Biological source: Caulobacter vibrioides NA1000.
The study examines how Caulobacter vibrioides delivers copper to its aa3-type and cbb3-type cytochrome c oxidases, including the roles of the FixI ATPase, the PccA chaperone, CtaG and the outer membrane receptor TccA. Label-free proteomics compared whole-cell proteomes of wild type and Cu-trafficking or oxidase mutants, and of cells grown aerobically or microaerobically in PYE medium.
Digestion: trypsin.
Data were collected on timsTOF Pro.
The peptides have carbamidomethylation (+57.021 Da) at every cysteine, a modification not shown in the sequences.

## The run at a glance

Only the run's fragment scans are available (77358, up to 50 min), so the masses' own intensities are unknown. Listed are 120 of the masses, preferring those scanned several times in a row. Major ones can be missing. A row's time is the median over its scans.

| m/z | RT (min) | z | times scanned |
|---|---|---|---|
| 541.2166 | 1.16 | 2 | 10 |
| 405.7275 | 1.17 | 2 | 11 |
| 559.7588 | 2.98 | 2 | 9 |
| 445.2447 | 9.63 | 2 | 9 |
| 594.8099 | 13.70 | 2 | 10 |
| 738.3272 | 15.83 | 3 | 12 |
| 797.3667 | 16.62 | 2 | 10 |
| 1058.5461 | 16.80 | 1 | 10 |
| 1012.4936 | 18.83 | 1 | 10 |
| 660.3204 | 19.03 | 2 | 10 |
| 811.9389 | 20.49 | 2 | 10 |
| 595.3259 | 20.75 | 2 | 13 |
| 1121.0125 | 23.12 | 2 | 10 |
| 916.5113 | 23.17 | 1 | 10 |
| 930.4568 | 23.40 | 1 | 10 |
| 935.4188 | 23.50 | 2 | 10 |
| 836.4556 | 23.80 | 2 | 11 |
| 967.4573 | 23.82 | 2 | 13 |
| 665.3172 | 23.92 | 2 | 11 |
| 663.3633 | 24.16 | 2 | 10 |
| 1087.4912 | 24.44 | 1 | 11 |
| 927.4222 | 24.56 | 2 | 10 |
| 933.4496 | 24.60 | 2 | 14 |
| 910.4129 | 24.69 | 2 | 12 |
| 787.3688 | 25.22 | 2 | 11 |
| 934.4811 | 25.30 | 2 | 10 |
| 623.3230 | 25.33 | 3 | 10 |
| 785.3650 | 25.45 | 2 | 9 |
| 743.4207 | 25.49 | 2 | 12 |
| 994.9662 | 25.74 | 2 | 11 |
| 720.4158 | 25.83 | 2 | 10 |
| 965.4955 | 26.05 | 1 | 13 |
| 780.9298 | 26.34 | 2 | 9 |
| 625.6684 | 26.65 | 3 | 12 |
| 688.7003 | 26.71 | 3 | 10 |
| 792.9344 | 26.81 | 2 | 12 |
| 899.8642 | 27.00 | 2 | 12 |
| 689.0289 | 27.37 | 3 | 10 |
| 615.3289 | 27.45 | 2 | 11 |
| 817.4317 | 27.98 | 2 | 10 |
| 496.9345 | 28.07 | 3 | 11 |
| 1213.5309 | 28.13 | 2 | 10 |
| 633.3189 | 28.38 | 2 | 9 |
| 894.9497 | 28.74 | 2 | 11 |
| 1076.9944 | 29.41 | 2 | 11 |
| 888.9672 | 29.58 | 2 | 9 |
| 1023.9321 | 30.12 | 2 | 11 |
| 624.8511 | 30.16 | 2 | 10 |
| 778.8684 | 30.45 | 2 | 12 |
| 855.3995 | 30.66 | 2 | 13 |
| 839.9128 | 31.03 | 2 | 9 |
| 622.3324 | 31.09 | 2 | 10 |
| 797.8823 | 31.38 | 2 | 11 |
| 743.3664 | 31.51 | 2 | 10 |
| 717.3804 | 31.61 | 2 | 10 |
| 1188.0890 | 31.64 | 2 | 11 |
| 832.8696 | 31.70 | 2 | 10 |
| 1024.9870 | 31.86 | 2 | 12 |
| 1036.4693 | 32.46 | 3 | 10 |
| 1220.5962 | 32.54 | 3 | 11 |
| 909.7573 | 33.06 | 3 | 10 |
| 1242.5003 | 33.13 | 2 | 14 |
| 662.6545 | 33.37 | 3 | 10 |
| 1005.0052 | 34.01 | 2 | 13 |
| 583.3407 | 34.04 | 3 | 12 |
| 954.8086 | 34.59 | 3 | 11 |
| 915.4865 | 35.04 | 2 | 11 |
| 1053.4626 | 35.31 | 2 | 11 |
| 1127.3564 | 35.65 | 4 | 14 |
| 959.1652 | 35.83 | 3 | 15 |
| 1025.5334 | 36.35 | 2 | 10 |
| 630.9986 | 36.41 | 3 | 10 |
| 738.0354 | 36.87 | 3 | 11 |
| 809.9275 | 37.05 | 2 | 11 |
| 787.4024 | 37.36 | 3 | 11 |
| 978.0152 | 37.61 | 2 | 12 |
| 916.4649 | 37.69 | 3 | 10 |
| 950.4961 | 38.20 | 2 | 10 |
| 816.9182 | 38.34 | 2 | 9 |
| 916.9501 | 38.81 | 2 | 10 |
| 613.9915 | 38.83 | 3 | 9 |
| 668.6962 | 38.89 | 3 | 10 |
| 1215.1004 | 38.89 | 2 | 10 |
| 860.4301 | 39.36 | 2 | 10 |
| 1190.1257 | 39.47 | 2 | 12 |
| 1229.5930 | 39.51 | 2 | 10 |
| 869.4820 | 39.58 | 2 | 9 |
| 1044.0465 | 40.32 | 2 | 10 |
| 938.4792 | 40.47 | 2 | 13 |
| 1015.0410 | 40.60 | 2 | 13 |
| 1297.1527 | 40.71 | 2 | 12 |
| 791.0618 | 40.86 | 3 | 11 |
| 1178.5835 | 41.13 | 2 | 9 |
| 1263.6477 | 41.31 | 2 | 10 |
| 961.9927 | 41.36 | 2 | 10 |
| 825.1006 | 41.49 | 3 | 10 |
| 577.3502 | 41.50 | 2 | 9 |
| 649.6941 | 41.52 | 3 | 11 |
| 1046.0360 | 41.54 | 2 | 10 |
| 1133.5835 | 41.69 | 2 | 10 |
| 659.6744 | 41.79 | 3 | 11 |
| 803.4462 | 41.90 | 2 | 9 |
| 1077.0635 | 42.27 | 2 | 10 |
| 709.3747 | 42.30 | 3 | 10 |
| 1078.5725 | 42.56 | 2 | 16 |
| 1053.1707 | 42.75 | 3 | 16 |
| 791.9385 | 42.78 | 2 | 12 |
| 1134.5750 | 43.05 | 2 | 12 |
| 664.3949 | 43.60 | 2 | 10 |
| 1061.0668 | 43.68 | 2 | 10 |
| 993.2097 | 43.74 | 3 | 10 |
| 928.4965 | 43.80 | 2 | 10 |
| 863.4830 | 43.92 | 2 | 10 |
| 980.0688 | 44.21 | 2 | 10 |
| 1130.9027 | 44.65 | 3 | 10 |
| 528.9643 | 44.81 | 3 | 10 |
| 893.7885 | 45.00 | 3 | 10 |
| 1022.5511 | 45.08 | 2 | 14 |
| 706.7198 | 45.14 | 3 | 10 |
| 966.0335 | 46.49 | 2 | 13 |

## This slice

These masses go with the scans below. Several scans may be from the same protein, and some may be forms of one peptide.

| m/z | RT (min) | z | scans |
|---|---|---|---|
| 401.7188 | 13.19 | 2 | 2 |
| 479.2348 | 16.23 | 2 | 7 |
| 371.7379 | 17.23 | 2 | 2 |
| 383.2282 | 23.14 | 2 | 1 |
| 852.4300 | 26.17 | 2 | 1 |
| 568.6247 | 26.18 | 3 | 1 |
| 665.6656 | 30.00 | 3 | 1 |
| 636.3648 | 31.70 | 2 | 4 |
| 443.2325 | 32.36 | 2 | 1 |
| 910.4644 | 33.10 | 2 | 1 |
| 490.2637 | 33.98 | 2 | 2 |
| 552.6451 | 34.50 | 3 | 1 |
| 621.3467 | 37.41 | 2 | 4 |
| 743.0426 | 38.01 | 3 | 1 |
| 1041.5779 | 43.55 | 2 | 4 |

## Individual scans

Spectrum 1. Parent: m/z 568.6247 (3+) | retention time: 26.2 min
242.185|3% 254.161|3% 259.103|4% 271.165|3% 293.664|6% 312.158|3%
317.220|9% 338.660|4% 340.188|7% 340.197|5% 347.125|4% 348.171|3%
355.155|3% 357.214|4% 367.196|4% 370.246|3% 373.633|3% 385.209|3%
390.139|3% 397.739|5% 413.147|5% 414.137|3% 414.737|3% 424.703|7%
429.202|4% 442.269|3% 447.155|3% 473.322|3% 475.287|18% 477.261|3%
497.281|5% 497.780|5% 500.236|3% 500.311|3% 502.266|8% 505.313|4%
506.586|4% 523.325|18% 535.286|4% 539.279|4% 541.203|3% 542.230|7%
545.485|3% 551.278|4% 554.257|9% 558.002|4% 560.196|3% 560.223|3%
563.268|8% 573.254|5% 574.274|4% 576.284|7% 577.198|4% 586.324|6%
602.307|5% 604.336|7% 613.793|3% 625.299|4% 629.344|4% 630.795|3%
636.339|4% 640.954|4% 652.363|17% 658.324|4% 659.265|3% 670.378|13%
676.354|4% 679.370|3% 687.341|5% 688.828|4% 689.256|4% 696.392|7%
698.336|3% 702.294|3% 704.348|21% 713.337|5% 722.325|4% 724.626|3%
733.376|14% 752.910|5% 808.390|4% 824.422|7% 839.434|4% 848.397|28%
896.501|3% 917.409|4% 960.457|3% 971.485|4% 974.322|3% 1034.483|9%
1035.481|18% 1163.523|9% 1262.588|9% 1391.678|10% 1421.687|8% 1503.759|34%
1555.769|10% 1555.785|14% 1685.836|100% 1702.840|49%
Ion assignments: y4 at 475.29 | y5 +E at 604.34 | y6 +E at 733.38 | y6^2+ at 367.20 | y7 +D at 848.40 | y7^2+ at 424.70 | y8 +W at 1034.48 | y9 +E at 1163.52 | y10 +V at 1262.59 | y12 +LK at 1503.76 | b4 at 442.27 | b6 +VE at 670.38 | b8 +WD at 971.49 | y5-H2O at 586.32 | y5-H2O^2+ at 293.66 | y9-H2O^2+ at 573.25 | y11-NH3^2+ at 687.34 | b5-H2O at 523.33 | b6-H2O at 652.36 | b7-NH3 at 839.43 | int. KVE at 357.21 | int. EWDE at 560.20
Candidate peptides:
1. EALKVEWDEEKAEK (prob. 99%)
From: Aerobic-type carbon monoxide dehydrogenase, large subunit CoxL (CCNA_00021, A0A0H3C4A2)

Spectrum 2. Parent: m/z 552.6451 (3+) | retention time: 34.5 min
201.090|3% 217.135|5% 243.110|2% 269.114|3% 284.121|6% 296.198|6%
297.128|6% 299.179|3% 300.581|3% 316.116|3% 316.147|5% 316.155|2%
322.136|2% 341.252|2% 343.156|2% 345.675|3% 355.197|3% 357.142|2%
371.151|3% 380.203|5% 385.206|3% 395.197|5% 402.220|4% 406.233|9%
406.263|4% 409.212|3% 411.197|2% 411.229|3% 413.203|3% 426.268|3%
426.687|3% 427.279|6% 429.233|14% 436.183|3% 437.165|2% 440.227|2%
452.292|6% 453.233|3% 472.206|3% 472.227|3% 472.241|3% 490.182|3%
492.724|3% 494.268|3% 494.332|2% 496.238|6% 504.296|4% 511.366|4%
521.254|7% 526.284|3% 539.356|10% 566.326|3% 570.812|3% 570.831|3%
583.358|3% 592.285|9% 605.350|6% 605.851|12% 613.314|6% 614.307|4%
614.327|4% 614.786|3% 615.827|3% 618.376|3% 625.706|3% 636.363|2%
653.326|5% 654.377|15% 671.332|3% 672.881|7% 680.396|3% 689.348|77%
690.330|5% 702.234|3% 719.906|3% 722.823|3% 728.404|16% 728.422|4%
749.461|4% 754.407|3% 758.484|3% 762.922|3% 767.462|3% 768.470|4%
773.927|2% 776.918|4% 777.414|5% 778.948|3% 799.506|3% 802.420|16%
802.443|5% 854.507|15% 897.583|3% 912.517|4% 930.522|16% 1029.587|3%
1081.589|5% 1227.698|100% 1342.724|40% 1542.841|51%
Ion assignments: y4 at 406.23 | y5 +D at 521.25 | y6 +A at 592.29 | y7 +P at 689.35 | y8 +L at 802.42 | y9 +K at 930.52 | y10 +V at 1029.59 | y12 +PT at 1227.70 | y13 +D at 1342.72 | y14^2+ +I at 728.40 | y15 +S at 1542.84 | b4 at 429.23 | b5 +P at 526.28 | b8 +TVK at 854.51 | b14^2+ at 719.91 | y7-H2O at 671.33 | y9-H2O at 912.52 | y12-H2O^2+ at 605.35 | y15-H2O^2+ at 762.92 | b3-H2O at 296.20 | b4-H2O at 411.23 | int. PAD at 284.12 | int. VKL at 341.25 | int. SIDP at 413.20 | int. PTVK at 426.27 | int. PADST at 472.21 | int. PTVKL at 539.36
Candidate peptides:
1. LSIDPTVKLPADSTAK (prob. 99%)
From: Organic solvent resistance transport system Ttg2C protein (CCNA_03808, A0A0H3CE51)

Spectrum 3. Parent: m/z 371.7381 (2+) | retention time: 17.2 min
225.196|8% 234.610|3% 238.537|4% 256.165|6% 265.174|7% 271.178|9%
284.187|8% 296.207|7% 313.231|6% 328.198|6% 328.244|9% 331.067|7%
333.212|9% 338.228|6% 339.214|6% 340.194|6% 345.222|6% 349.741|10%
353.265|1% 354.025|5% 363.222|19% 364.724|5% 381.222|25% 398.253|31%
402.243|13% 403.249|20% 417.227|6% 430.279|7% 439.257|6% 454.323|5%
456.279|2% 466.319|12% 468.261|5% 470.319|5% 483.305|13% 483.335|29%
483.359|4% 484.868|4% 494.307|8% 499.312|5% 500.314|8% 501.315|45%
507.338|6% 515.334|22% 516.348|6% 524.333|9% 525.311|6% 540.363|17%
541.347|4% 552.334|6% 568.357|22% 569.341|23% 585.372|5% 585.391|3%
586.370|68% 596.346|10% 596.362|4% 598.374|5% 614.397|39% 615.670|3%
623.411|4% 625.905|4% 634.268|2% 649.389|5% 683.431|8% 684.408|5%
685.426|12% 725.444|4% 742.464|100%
Ion assignments: y3 +LGR at 345.22 | y4 +G at 402.24 | y5 +L at 515.33 | y6 +A at 586.37 | b4 at 398.25 | b6 +LG at 568.36 | y3-NH3 at 328.20 | y6-NH3 at 569.34 | b4-NH3 at 381.22 | b5-NH3 at 494.31 | a3 at 313.23 | a6 at 540.36 | prec-NH3^2+ at 363.22
Candidate peptides:
1. RALGLGR (prob. 95%)
From: Phenylalanine-4-hydroxylase (phhA, Q9A7V7)

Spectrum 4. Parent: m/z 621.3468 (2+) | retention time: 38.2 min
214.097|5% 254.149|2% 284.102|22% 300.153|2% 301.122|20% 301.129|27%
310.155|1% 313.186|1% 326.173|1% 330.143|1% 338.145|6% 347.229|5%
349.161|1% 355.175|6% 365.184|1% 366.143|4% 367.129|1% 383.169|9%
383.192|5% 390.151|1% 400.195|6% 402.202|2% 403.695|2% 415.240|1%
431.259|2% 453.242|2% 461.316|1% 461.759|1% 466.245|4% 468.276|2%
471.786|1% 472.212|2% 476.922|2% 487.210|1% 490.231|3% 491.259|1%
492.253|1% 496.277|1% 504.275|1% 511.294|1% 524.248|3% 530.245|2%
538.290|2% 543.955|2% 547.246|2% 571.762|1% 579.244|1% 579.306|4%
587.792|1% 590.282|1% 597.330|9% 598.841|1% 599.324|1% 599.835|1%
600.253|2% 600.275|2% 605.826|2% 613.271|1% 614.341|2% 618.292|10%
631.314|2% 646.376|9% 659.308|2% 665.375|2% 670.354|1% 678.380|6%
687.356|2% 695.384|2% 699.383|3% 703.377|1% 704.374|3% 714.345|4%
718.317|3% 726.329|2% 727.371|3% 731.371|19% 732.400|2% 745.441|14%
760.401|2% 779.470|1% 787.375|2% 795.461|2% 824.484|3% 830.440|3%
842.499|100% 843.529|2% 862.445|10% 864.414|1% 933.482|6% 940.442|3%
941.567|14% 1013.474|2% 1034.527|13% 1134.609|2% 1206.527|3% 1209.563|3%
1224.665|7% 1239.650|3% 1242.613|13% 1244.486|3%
Ion assignments: y3 +TVK at 347.23 | y6 +GEI at 646.38 | y7 +V at 745.44 | y8 +P at 842.50 | y9 +V at 941.57 | b2 +WN at 301.13 | b3 +V at 400.20 | y8-H2O at 824.48 | b2-NH3 at 284.10 | b3-NH3 at 383.17 | int. PVG at 254.15 | int. GEI at 300.15 | int. PVGE at 383.19 | int. PVGEI at 496.28
Candidate peptides:
1. WNVPVGEITVK (prob. 99%)
From: Aerobic-type carbon monoxide dehydrogenase, large subunit CoxL (CCNA_00021, A0A0H3C4A2)

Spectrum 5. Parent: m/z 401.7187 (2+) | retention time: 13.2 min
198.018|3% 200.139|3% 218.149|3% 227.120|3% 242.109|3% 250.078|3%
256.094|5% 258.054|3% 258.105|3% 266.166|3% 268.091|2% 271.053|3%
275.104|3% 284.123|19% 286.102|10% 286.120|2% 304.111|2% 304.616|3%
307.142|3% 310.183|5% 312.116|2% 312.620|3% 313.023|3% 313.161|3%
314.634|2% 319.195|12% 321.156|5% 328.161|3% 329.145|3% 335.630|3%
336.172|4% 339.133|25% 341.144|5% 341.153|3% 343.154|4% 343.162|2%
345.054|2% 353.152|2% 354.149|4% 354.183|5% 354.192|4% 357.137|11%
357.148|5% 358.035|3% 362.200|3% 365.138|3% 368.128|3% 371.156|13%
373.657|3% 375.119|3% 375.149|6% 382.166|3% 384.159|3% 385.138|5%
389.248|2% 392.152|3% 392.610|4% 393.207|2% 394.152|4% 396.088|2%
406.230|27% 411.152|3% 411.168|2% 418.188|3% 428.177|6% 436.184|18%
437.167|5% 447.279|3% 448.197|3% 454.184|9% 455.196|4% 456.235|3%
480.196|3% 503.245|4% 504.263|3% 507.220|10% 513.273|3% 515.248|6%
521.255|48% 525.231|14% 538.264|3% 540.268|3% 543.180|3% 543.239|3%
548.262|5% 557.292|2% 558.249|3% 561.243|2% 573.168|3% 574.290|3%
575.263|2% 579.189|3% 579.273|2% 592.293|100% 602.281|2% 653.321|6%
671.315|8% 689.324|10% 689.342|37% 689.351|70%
Against scan 2, the neutral mass is about 853.49 Da lighter. Shared peaks include that scan's y4, y5, y6 and y7.
Ion assignments: y2 +AK at 218.15 | y3 +T at 319.20 | y4 +S at 406.23 | y5 +D at 521.26 | y6 +A at 592.29 | y7 +P at 689.34 | y2-H2O at 200.14 | y5-H2O at 503.25 | y6-H2O at 574.29 | y6-NH3 at 575.26 | y7-H2O^2+ at 336.17 | prec-NH3^2+ at 393.21 | int. PAD at 284.12 | int. DST-H2O at 286.10 | int. DST at 304.11 | int. PADS at 371.16 | int. ADST at 375.15 | int. PADSTA at 543.24
Candidate peptides:
1. LPADSTAK (prob. 99%)
From: Organic solvent resistance transport system Ttg2C protein (CCNA_03808, A0A0H3CE51)

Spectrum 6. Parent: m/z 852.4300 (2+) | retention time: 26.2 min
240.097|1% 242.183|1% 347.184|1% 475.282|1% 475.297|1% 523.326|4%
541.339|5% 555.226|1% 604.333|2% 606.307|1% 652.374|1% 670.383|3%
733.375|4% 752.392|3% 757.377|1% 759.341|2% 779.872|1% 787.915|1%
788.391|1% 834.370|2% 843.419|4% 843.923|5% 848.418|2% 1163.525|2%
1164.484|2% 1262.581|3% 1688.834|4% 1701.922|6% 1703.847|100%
The same neutral mass as scan 1, at another charge and at about the same time. The peaks in common include scan 1's b6, y4, y5, y6, y9 and y10.
Ion assignments: y4 at 475.28 | y5 +E at 604.33 | y6 +E at 733.38 | y9 +EWD at 1163.53 | y10 +V at 1262.58 | y12^2+ +LK at 752.39 | y13^2+ +A at 787.92 | b5 at 541.34 | b6 +E at 670.38 | b5-H2O at 523.33 | b6-H2O at 652.37 | prec-H2O^2+ at 843.42 | prec-NH3^2+ at 843.92 | prec at 1703.85
Candidate peptides:
1. EALKVEWDEEKAEK (prob. 99%)
From: Aerobic-type carbon monoxide dehydrogenase, large subunit CoxL (CCNA_00021, A0A0H3C4A2)

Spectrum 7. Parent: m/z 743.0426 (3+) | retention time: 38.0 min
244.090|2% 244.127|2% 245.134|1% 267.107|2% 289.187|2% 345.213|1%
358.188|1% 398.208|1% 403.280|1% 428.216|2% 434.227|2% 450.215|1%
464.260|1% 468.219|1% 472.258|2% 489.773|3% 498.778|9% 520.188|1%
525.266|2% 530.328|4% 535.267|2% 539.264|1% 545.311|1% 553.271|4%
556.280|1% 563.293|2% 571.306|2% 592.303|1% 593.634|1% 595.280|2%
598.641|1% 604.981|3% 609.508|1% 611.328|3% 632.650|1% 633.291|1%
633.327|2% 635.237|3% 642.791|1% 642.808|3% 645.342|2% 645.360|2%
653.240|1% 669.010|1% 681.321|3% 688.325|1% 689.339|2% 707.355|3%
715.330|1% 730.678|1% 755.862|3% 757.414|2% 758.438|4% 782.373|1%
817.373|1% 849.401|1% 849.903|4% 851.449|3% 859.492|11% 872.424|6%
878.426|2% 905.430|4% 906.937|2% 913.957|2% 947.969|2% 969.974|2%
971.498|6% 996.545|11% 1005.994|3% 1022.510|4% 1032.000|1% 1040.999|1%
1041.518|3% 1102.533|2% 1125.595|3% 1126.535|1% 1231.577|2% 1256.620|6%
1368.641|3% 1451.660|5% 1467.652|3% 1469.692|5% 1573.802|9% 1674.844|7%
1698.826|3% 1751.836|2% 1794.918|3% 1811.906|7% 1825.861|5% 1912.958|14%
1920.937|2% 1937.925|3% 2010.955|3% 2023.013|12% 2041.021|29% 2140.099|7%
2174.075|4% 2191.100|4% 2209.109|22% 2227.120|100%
Ion assignments: y3 +AAK at 289.19 | y5 +QL at 530.33 | y6 +D at 645.36 | y7 +I at 758.44 | y8 +T at 859.49 | y9 +H at 996.55 | y9^2+ at 498.78 | y10 +E at 1125.60 | y10^2+ at 563.29 | y11 +M at 1256.62 | y14 +AFV at 1573.80 | y15 +T at 1674.84 | y16 +H at 1811.91 | y17 +T at 1912.96 | y19 +GA at 2041.02 | y20 +V at 2140.10 | b3 +SVG at 244.13 | b6 +ATH at 553.27 | b9 +TAF at 872.42 | b10 +V at 971.50 | b11 +M at 1102.53 | b12 +E at 1231.58 | b13 +H at 1368.64 | b14 +T at 1469.69 | b16^2+ +ID at 849.40 | b17 +Q at 1825.86 | b18^2+ +L at 969.97 | b20^2+ +AA at 1041.00 | y9-H2O^2+ at 489.77 | y17-H2O^2+ at 947.97 | y19-H2O at 2023.01 | b5-H2O at 398.21 | b6-H2O at 535.27 | b8-H2O at 707.36 | b14-H2O at 1451.66 | b18-H2O at 1920.94 | b20-H2O^2+ at 1032.00 | prec at 2227.12 | int. DQ at 244.09 | int. EH at 267.11 | int. DQLA at 428.22
Candidate peptides:
1. SVGATHTAFVMEHTIDQLAAK (prob. 99%)
From: Aerobic-type carbon monoxide dehydrogenase, large subunit CoxL (CCNA_00021, A0A0H3C4A2)

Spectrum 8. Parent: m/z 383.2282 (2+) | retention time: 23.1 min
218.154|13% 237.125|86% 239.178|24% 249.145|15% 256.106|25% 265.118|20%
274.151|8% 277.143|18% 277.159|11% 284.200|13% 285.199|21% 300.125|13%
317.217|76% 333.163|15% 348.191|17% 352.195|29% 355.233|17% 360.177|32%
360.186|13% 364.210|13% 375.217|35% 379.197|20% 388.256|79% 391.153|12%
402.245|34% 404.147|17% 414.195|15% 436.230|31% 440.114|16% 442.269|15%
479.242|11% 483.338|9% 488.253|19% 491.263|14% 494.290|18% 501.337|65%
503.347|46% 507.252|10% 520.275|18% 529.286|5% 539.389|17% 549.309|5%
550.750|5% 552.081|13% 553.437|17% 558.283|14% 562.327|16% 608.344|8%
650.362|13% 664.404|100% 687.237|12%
Ion assignments: y2 +AK at 218.15 | y3 +V at 317.22 | y4 +A at 388.26 | y5 +L at 501.34 | y6 +Y at 664.40 | b2 +TY at 265.12 | b3-H2O at 360.19 | a2 at 237.13 | int. YLA at 348.19 | int. LAVA at 355.23
Candidate peptides:
1. TYLAVAK (prob. 99%)
From: Organic solvent resistance transport system Ttg2C protein (CCNA_03808, A0A0H3CE51)

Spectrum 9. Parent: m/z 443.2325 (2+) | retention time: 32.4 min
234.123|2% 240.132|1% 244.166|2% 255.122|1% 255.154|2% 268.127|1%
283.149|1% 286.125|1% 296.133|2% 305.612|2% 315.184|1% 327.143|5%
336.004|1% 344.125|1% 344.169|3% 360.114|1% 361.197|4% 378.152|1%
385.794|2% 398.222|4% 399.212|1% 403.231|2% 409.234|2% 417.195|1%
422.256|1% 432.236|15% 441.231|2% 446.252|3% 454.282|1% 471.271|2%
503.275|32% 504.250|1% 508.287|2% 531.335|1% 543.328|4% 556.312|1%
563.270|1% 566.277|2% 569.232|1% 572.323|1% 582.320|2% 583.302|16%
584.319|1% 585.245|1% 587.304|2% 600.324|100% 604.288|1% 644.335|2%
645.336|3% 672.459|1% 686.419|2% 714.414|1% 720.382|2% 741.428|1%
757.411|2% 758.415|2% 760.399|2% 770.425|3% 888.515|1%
Ion assignments: y2 +WR at 361.20 | y3 +A at 432.24 | y4 +A at 503.28 | y5 +P at 600.32 | y7 +GL at 770.43 | y2-NH3 at 344.17 | y5-NH3 at 583.30 | b3-H2O at 268.13 | int. PAA at 240.13
Candidate peptides:
1. DGLPAAWR (prob. 99%)
From: Aerobic-type carbon monoxide dehydrogenase, large subunit CoxL (CCNA_00021, A0A0H3C4A2)

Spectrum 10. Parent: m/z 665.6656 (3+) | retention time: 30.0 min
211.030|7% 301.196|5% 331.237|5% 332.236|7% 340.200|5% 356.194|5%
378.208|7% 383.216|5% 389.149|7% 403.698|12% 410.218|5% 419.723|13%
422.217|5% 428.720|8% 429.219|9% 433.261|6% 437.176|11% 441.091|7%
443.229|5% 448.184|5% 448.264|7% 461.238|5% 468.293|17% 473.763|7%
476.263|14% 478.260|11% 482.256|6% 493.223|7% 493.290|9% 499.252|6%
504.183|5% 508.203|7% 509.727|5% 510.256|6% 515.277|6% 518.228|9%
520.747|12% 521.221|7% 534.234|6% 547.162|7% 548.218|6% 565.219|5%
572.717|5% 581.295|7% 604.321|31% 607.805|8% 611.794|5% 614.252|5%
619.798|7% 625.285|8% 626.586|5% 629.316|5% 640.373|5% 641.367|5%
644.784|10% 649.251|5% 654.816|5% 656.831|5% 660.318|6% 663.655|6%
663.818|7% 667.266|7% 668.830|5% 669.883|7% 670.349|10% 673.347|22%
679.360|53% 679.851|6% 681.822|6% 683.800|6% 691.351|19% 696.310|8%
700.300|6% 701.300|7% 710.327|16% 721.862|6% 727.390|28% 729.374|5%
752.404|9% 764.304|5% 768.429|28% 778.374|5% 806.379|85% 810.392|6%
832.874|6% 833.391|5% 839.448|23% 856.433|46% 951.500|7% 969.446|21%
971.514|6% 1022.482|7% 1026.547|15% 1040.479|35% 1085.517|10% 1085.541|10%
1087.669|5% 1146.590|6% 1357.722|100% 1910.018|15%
Ion assignments: y3 +IAK at 331.24 | y4 +H at 468.29 | y6 +CV at 727.39 | y7 +E at 856.43 | y7^2+ at 428.72 | y8^2+ +V at 478.26 | y9 +A at 1026.55 | b4 at 476.26 | b5 +Q at 604.32 | b6 +S at 691.35 | b7 +D at 806.38 | b7^2+ at 403.70 | b8 +Y at 969.45 | b9 +A at 1040.48 | b9^2+ at 520.75 | b14^2+ at 832.87 | y7-H2O^2+ at 419.72 | b6-H2O at 673.35 | b9-H2O at 1022.48 | a3 at 301.20 | a4 at 448.26 | int. VEC at 389.15
Candidate peptides:
1. RATFQSDYAVECVHIAK (prob. 99%)
From: Aerobic-type carbon monoxide dehydrogenase, large subunit CoxL (CCNA_00021, A0A0H3C4A2)

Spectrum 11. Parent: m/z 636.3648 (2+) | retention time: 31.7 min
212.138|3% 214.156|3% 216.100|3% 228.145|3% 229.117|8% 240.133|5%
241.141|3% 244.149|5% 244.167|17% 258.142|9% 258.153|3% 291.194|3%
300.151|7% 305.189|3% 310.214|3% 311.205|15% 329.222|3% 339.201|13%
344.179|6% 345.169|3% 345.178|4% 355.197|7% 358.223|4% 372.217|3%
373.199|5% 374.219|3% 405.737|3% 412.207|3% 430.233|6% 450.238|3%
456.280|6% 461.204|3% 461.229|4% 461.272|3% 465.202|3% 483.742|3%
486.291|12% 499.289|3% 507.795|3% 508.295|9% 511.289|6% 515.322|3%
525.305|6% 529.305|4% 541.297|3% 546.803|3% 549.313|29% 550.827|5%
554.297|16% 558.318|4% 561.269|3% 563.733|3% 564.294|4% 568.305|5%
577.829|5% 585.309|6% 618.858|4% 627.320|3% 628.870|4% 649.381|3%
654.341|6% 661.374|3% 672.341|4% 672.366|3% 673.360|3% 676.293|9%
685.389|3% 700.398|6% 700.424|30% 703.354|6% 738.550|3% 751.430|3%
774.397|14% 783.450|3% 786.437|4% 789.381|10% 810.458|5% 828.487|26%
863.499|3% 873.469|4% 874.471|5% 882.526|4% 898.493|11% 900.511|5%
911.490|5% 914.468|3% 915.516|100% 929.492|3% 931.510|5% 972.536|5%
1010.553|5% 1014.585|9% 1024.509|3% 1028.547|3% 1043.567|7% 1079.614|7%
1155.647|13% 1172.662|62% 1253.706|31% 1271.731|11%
Ion assignments: y2 +PK at 244.17 | y4 +LE at 486.29 | y6 +IT at 700.42 | y7 +Q at 828.49 | y8 +S at 915.52 | y9 +V at 1014.59 | y9^2+ at 507.80 | y10^2+ +T at 558.32 | y11 +G at 1172.66 | b3 +VGT at 258.14 | b7 at 685.39 | b8 +T at 786.44 | b10 +LE at 1028.55 | y3-H2O at 355.20 | y7-H2O at 810.46 | y7-H2O^2+ at 405.74 | y8-NH3 at 898.49 | y9-NH3^2+ at 499.29 | y10-H2O^2+ at 549.31 | y11-NH3 at 1155.65 | y11-H2O^2+ at 577.83 | b3-H2O at 240.13 | b4-H2O at 339.20 | b6-H2O at 554.30 | b10-H2O at 1010.55 | int. SQ at 216.10 | int. TLE at 344.18 | int. GTVS at 345.18 | int. SQIT at 430.23 | int. QITL at 456.28
Candidate peptides:
1. VGTVSQITLEPK (prob. 99%)
From: Organic solvent resistance transport system Ttg2C protein (CCNA_03808, A0A0H3CE51)

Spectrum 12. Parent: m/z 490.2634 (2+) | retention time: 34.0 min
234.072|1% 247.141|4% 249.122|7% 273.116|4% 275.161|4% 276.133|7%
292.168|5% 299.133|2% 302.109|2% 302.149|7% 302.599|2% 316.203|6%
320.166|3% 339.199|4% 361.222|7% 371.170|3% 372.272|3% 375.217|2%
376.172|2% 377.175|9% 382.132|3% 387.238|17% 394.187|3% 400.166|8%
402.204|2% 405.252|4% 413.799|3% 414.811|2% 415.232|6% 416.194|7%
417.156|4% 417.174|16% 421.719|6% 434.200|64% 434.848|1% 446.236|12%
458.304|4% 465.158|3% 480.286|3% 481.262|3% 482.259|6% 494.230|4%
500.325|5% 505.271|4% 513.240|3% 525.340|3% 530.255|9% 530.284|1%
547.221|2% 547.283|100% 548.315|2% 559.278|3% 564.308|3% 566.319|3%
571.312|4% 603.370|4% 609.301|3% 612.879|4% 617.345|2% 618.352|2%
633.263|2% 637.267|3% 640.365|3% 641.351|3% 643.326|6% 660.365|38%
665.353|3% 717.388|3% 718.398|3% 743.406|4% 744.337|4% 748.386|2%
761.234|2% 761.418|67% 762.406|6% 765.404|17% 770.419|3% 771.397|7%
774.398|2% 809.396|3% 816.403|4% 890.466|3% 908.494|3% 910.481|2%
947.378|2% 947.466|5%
Ion assignments: y3 +SDR at 377.18 | y4 +G at 434.20 | y5 +I at 547.28 | y6 +L at 660.37 | y7 +T at 761.42 | y8 +F at 908.49 | b3 +AFT at 320.17 | y2-NH3 at 273.12 | y4-H2O at 416.19 | y4-NH3 at 417.17 | y5-NH3 at 530.26 | y7-H2O at 743.41 | y8-H2O at 890.47 | y8-NH3^2+ at 446.24 | b3-H2O at 302.15 | b4-H2O at 415.23 | a3 at 292.17 | prec-H2O^2+ at 481.26 | int. FT at 249.12
Candidate peptides:
1. AFTLIGSDR (prob. 99%)
From: Aerobic-type carbon monoxide dehydrogenase, large subunit CoxL (CCNA_00021, A0A0H3C4A2)

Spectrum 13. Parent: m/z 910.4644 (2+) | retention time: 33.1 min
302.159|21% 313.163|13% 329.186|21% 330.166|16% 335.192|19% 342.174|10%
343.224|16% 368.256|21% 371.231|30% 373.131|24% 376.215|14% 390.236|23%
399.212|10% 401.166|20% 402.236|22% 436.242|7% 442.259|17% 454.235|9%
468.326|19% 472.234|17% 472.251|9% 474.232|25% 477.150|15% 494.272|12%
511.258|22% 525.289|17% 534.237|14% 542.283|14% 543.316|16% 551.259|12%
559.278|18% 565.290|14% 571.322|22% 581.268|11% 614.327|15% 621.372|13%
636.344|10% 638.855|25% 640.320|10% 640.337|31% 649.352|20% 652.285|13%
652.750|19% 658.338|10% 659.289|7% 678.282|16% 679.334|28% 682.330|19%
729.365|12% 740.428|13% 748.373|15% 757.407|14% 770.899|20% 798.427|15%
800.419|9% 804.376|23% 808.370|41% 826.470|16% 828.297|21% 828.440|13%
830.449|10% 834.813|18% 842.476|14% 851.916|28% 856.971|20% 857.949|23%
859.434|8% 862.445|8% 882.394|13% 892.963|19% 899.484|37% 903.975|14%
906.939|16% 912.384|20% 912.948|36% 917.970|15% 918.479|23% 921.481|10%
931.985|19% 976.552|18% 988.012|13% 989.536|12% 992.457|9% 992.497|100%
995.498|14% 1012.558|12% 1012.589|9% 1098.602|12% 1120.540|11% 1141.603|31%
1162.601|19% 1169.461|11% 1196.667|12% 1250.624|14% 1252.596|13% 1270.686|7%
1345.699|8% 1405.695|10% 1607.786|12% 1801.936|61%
Ion assignments: y3 +TSK at 335.19 | y4 +T at 436.24 | y5 +D at 551.26 | y7 +GA at 679.33 | y8 +E at 808.37 | y10 +AI at 992.50 | y12 +GL at 1162.60 | b7 at 658.34 | b9 +GL at 828.44 | b10 +A at 899.48 | b11 +I at 1012.56 | b12 +E at 1141.60 | y5-NH3 at 534.24 | y18-H2O^2+ at 851.92 | b7-H2O at 640.34 | int. VET at 330.17
Candidate peptides:
1. VAVETASGLAIEGADTTSK (prob. 90%)
From: Glucoamylase (CCNA_02365, A0A0H3C8W2)

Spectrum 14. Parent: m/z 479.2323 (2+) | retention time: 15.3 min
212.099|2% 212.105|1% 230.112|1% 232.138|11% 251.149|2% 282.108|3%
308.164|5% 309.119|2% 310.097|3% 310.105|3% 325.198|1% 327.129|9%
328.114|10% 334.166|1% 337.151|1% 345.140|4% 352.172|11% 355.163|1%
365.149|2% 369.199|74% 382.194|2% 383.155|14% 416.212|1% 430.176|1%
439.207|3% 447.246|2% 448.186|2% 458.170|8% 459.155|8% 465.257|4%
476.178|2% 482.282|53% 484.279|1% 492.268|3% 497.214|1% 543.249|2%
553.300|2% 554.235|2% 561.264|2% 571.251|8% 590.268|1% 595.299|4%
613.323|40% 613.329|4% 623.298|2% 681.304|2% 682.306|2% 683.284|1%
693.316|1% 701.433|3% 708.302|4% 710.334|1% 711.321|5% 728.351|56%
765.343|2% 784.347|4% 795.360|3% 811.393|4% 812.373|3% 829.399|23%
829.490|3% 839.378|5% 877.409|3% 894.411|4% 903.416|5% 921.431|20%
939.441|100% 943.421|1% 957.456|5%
Ion assignments: y2 +GR at 232.14 | y3 +H at 369.20 | y4 +L at 482.28 | y5 +M at 613.32 | y6 +D at 728.35 | y7 +T at 829.40 | b2 +QT at 230.11 | b3 +D at 345.14 | b4 +M at 476.18 | y3-NH3 at 352.17 | y4-NH3 at 465.26 | y6-H2O at 710.33 | y6-NH3 at 711.32 | y7-H2O at 811.39 | y7-NH3 at 812.37 | b2-H2O at 212.11 | b3-H2O at 327.13 | b3-NH3 at 328.11 | b4-H2O at 458.17 | b4-NH3 at 459.16 | b5-H2O at 571.25 | b6-H2O at 708.30 | b7-H2O at 765.34 | a4 at 448.19 | prec at 957.46 | int. LH at 251.15 | int. DMLH at 497.21
Candidate peptides:
1. QTDMLHGR (prob. 99%)
From: Phenylalanine-4-hydroxylase (phhA, Q9A7V7)

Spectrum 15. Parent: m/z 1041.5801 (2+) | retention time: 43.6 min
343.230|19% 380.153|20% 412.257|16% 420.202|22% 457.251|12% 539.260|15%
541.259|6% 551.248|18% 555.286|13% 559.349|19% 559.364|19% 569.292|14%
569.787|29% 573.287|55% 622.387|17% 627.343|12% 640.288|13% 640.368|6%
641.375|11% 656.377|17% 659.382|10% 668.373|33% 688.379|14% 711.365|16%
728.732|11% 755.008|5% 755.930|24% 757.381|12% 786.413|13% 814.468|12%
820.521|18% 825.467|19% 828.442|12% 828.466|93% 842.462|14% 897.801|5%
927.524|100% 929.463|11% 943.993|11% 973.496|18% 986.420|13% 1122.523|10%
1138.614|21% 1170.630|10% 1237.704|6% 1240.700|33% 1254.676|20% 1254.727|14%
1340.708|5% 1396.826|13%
Ion assignments: y5 at 559.35 | y8 +PGD at 828.47 | y9 +V at 927.52 | y12 +AEI at 1240.70 | b6 at 573.29 | b9 +IGV at 842.46 | b13 at 1254.68 | y6-H2O at 656.38 | b6-H2O at 555.29 | b7-H2O at 668.37 | a9 at 814.47
Candidate peptides:
1. LASVSDIGVAEIVPGDAVLTR (prob. 90%)
From: Phenylalanine-4-hydroxylase (phhA, Q9A7V7)

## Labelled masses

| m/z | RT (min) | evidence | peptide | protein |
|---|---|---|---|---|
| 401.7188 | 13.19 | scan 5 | LPADSTAK | Organic solvent resistance transport system Ttg2C protein (A0A0H3CE51) |
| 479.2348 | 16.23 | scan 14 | QTDMLHGR | phhA |
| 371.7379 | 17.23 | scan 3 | RALGLGR | phhA |
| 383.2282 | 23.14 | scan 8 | TYLAVAK | Organic solvent resistance transport system Ttg2C protein (A0A0H3CE51) |
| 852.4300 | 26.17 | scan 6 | EALKVEWDEEKAEK | Aerobic-type carbon monoxide dehydrogenase, large subunit CoxL (A0A0H3C4A2) |
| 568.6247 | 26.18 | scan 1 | EALKVEWDEEKAEK | Aerobic-type carbon monoxide dehydrogenase, large subunit CoxL (A0A0H3C4A2) |
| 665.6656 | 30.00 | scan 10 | RATFQSDYAVECVHIAK | Aerobic-type carbon monoxide dehydrogenase, large subunit CoxL (A0A0H3C4A2) |
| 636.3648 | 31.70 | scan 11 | VGTVSQITLEPK | Organic solvent resistance transport system Ttg2C protein (A0A0H3CE51) |
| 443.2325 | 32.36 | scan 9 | DGLPAAWR | Aerobic-type carbon monoxide dehydrogenase, large subunit CoxL (A0A0H3C4A2) |
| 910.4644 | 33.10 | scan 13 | VAVETASGLAIEGADTTSK | Glucoamylase (A0A0H3C8W2) |
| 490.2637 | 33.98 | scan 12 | AFTLIGSDR | Aerobic-type carbon monoxide dehydrogenase, large subunit CoxL (A0A0H3C4A2) |
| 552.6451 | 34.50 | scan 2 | LSIDPTVKLPADSTAK | Organic solvent resistance transport system Ttg2C protein (A0A0H3CE51) |
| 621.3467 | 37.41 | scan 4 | WNVPVGEITVK | Aerobic-type carbon monoxide dehydrogenase, large subunit CoxL (A0A0H3C4A2) |
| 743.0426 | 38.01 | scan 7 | SVGATHTAFVMEHTIDQLAAK | Aerobic-type carbon monoxide dehydrogenase, large subunit CoxL (A0A0H3C4A2) |
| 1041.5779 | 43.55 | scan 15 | LASVSDIGVAEIVPGDAVLTR | phhA |

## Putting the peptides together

- Scans 1, 4, 6, 7, 9, 10 and 12: 6 peptides of Aerobic-type carbon monoxide dehydrogenase, large subunit CoxL (CCNA_00021, A0A0H3C4A2). These scans cover residues 150-160, 197-205, 284-297, 410-426, 464-471 and 529-549 of its 730 residues.
- Scans 2, 5, 8 and 11: 4 peptides of Organic solvent resistance transport system Ttg2C protein (CCNA_03808, A0A0H3CE51). These scans cover residues 65-99 of its 170 residues.
- Scans 3, 14 and 15: 3 peptides of Phenylalanine-4-hydroxylase (phhA, Q9A7V7). These scans cover residues 42-49, 156-162 and 256-276 of its 294 residues.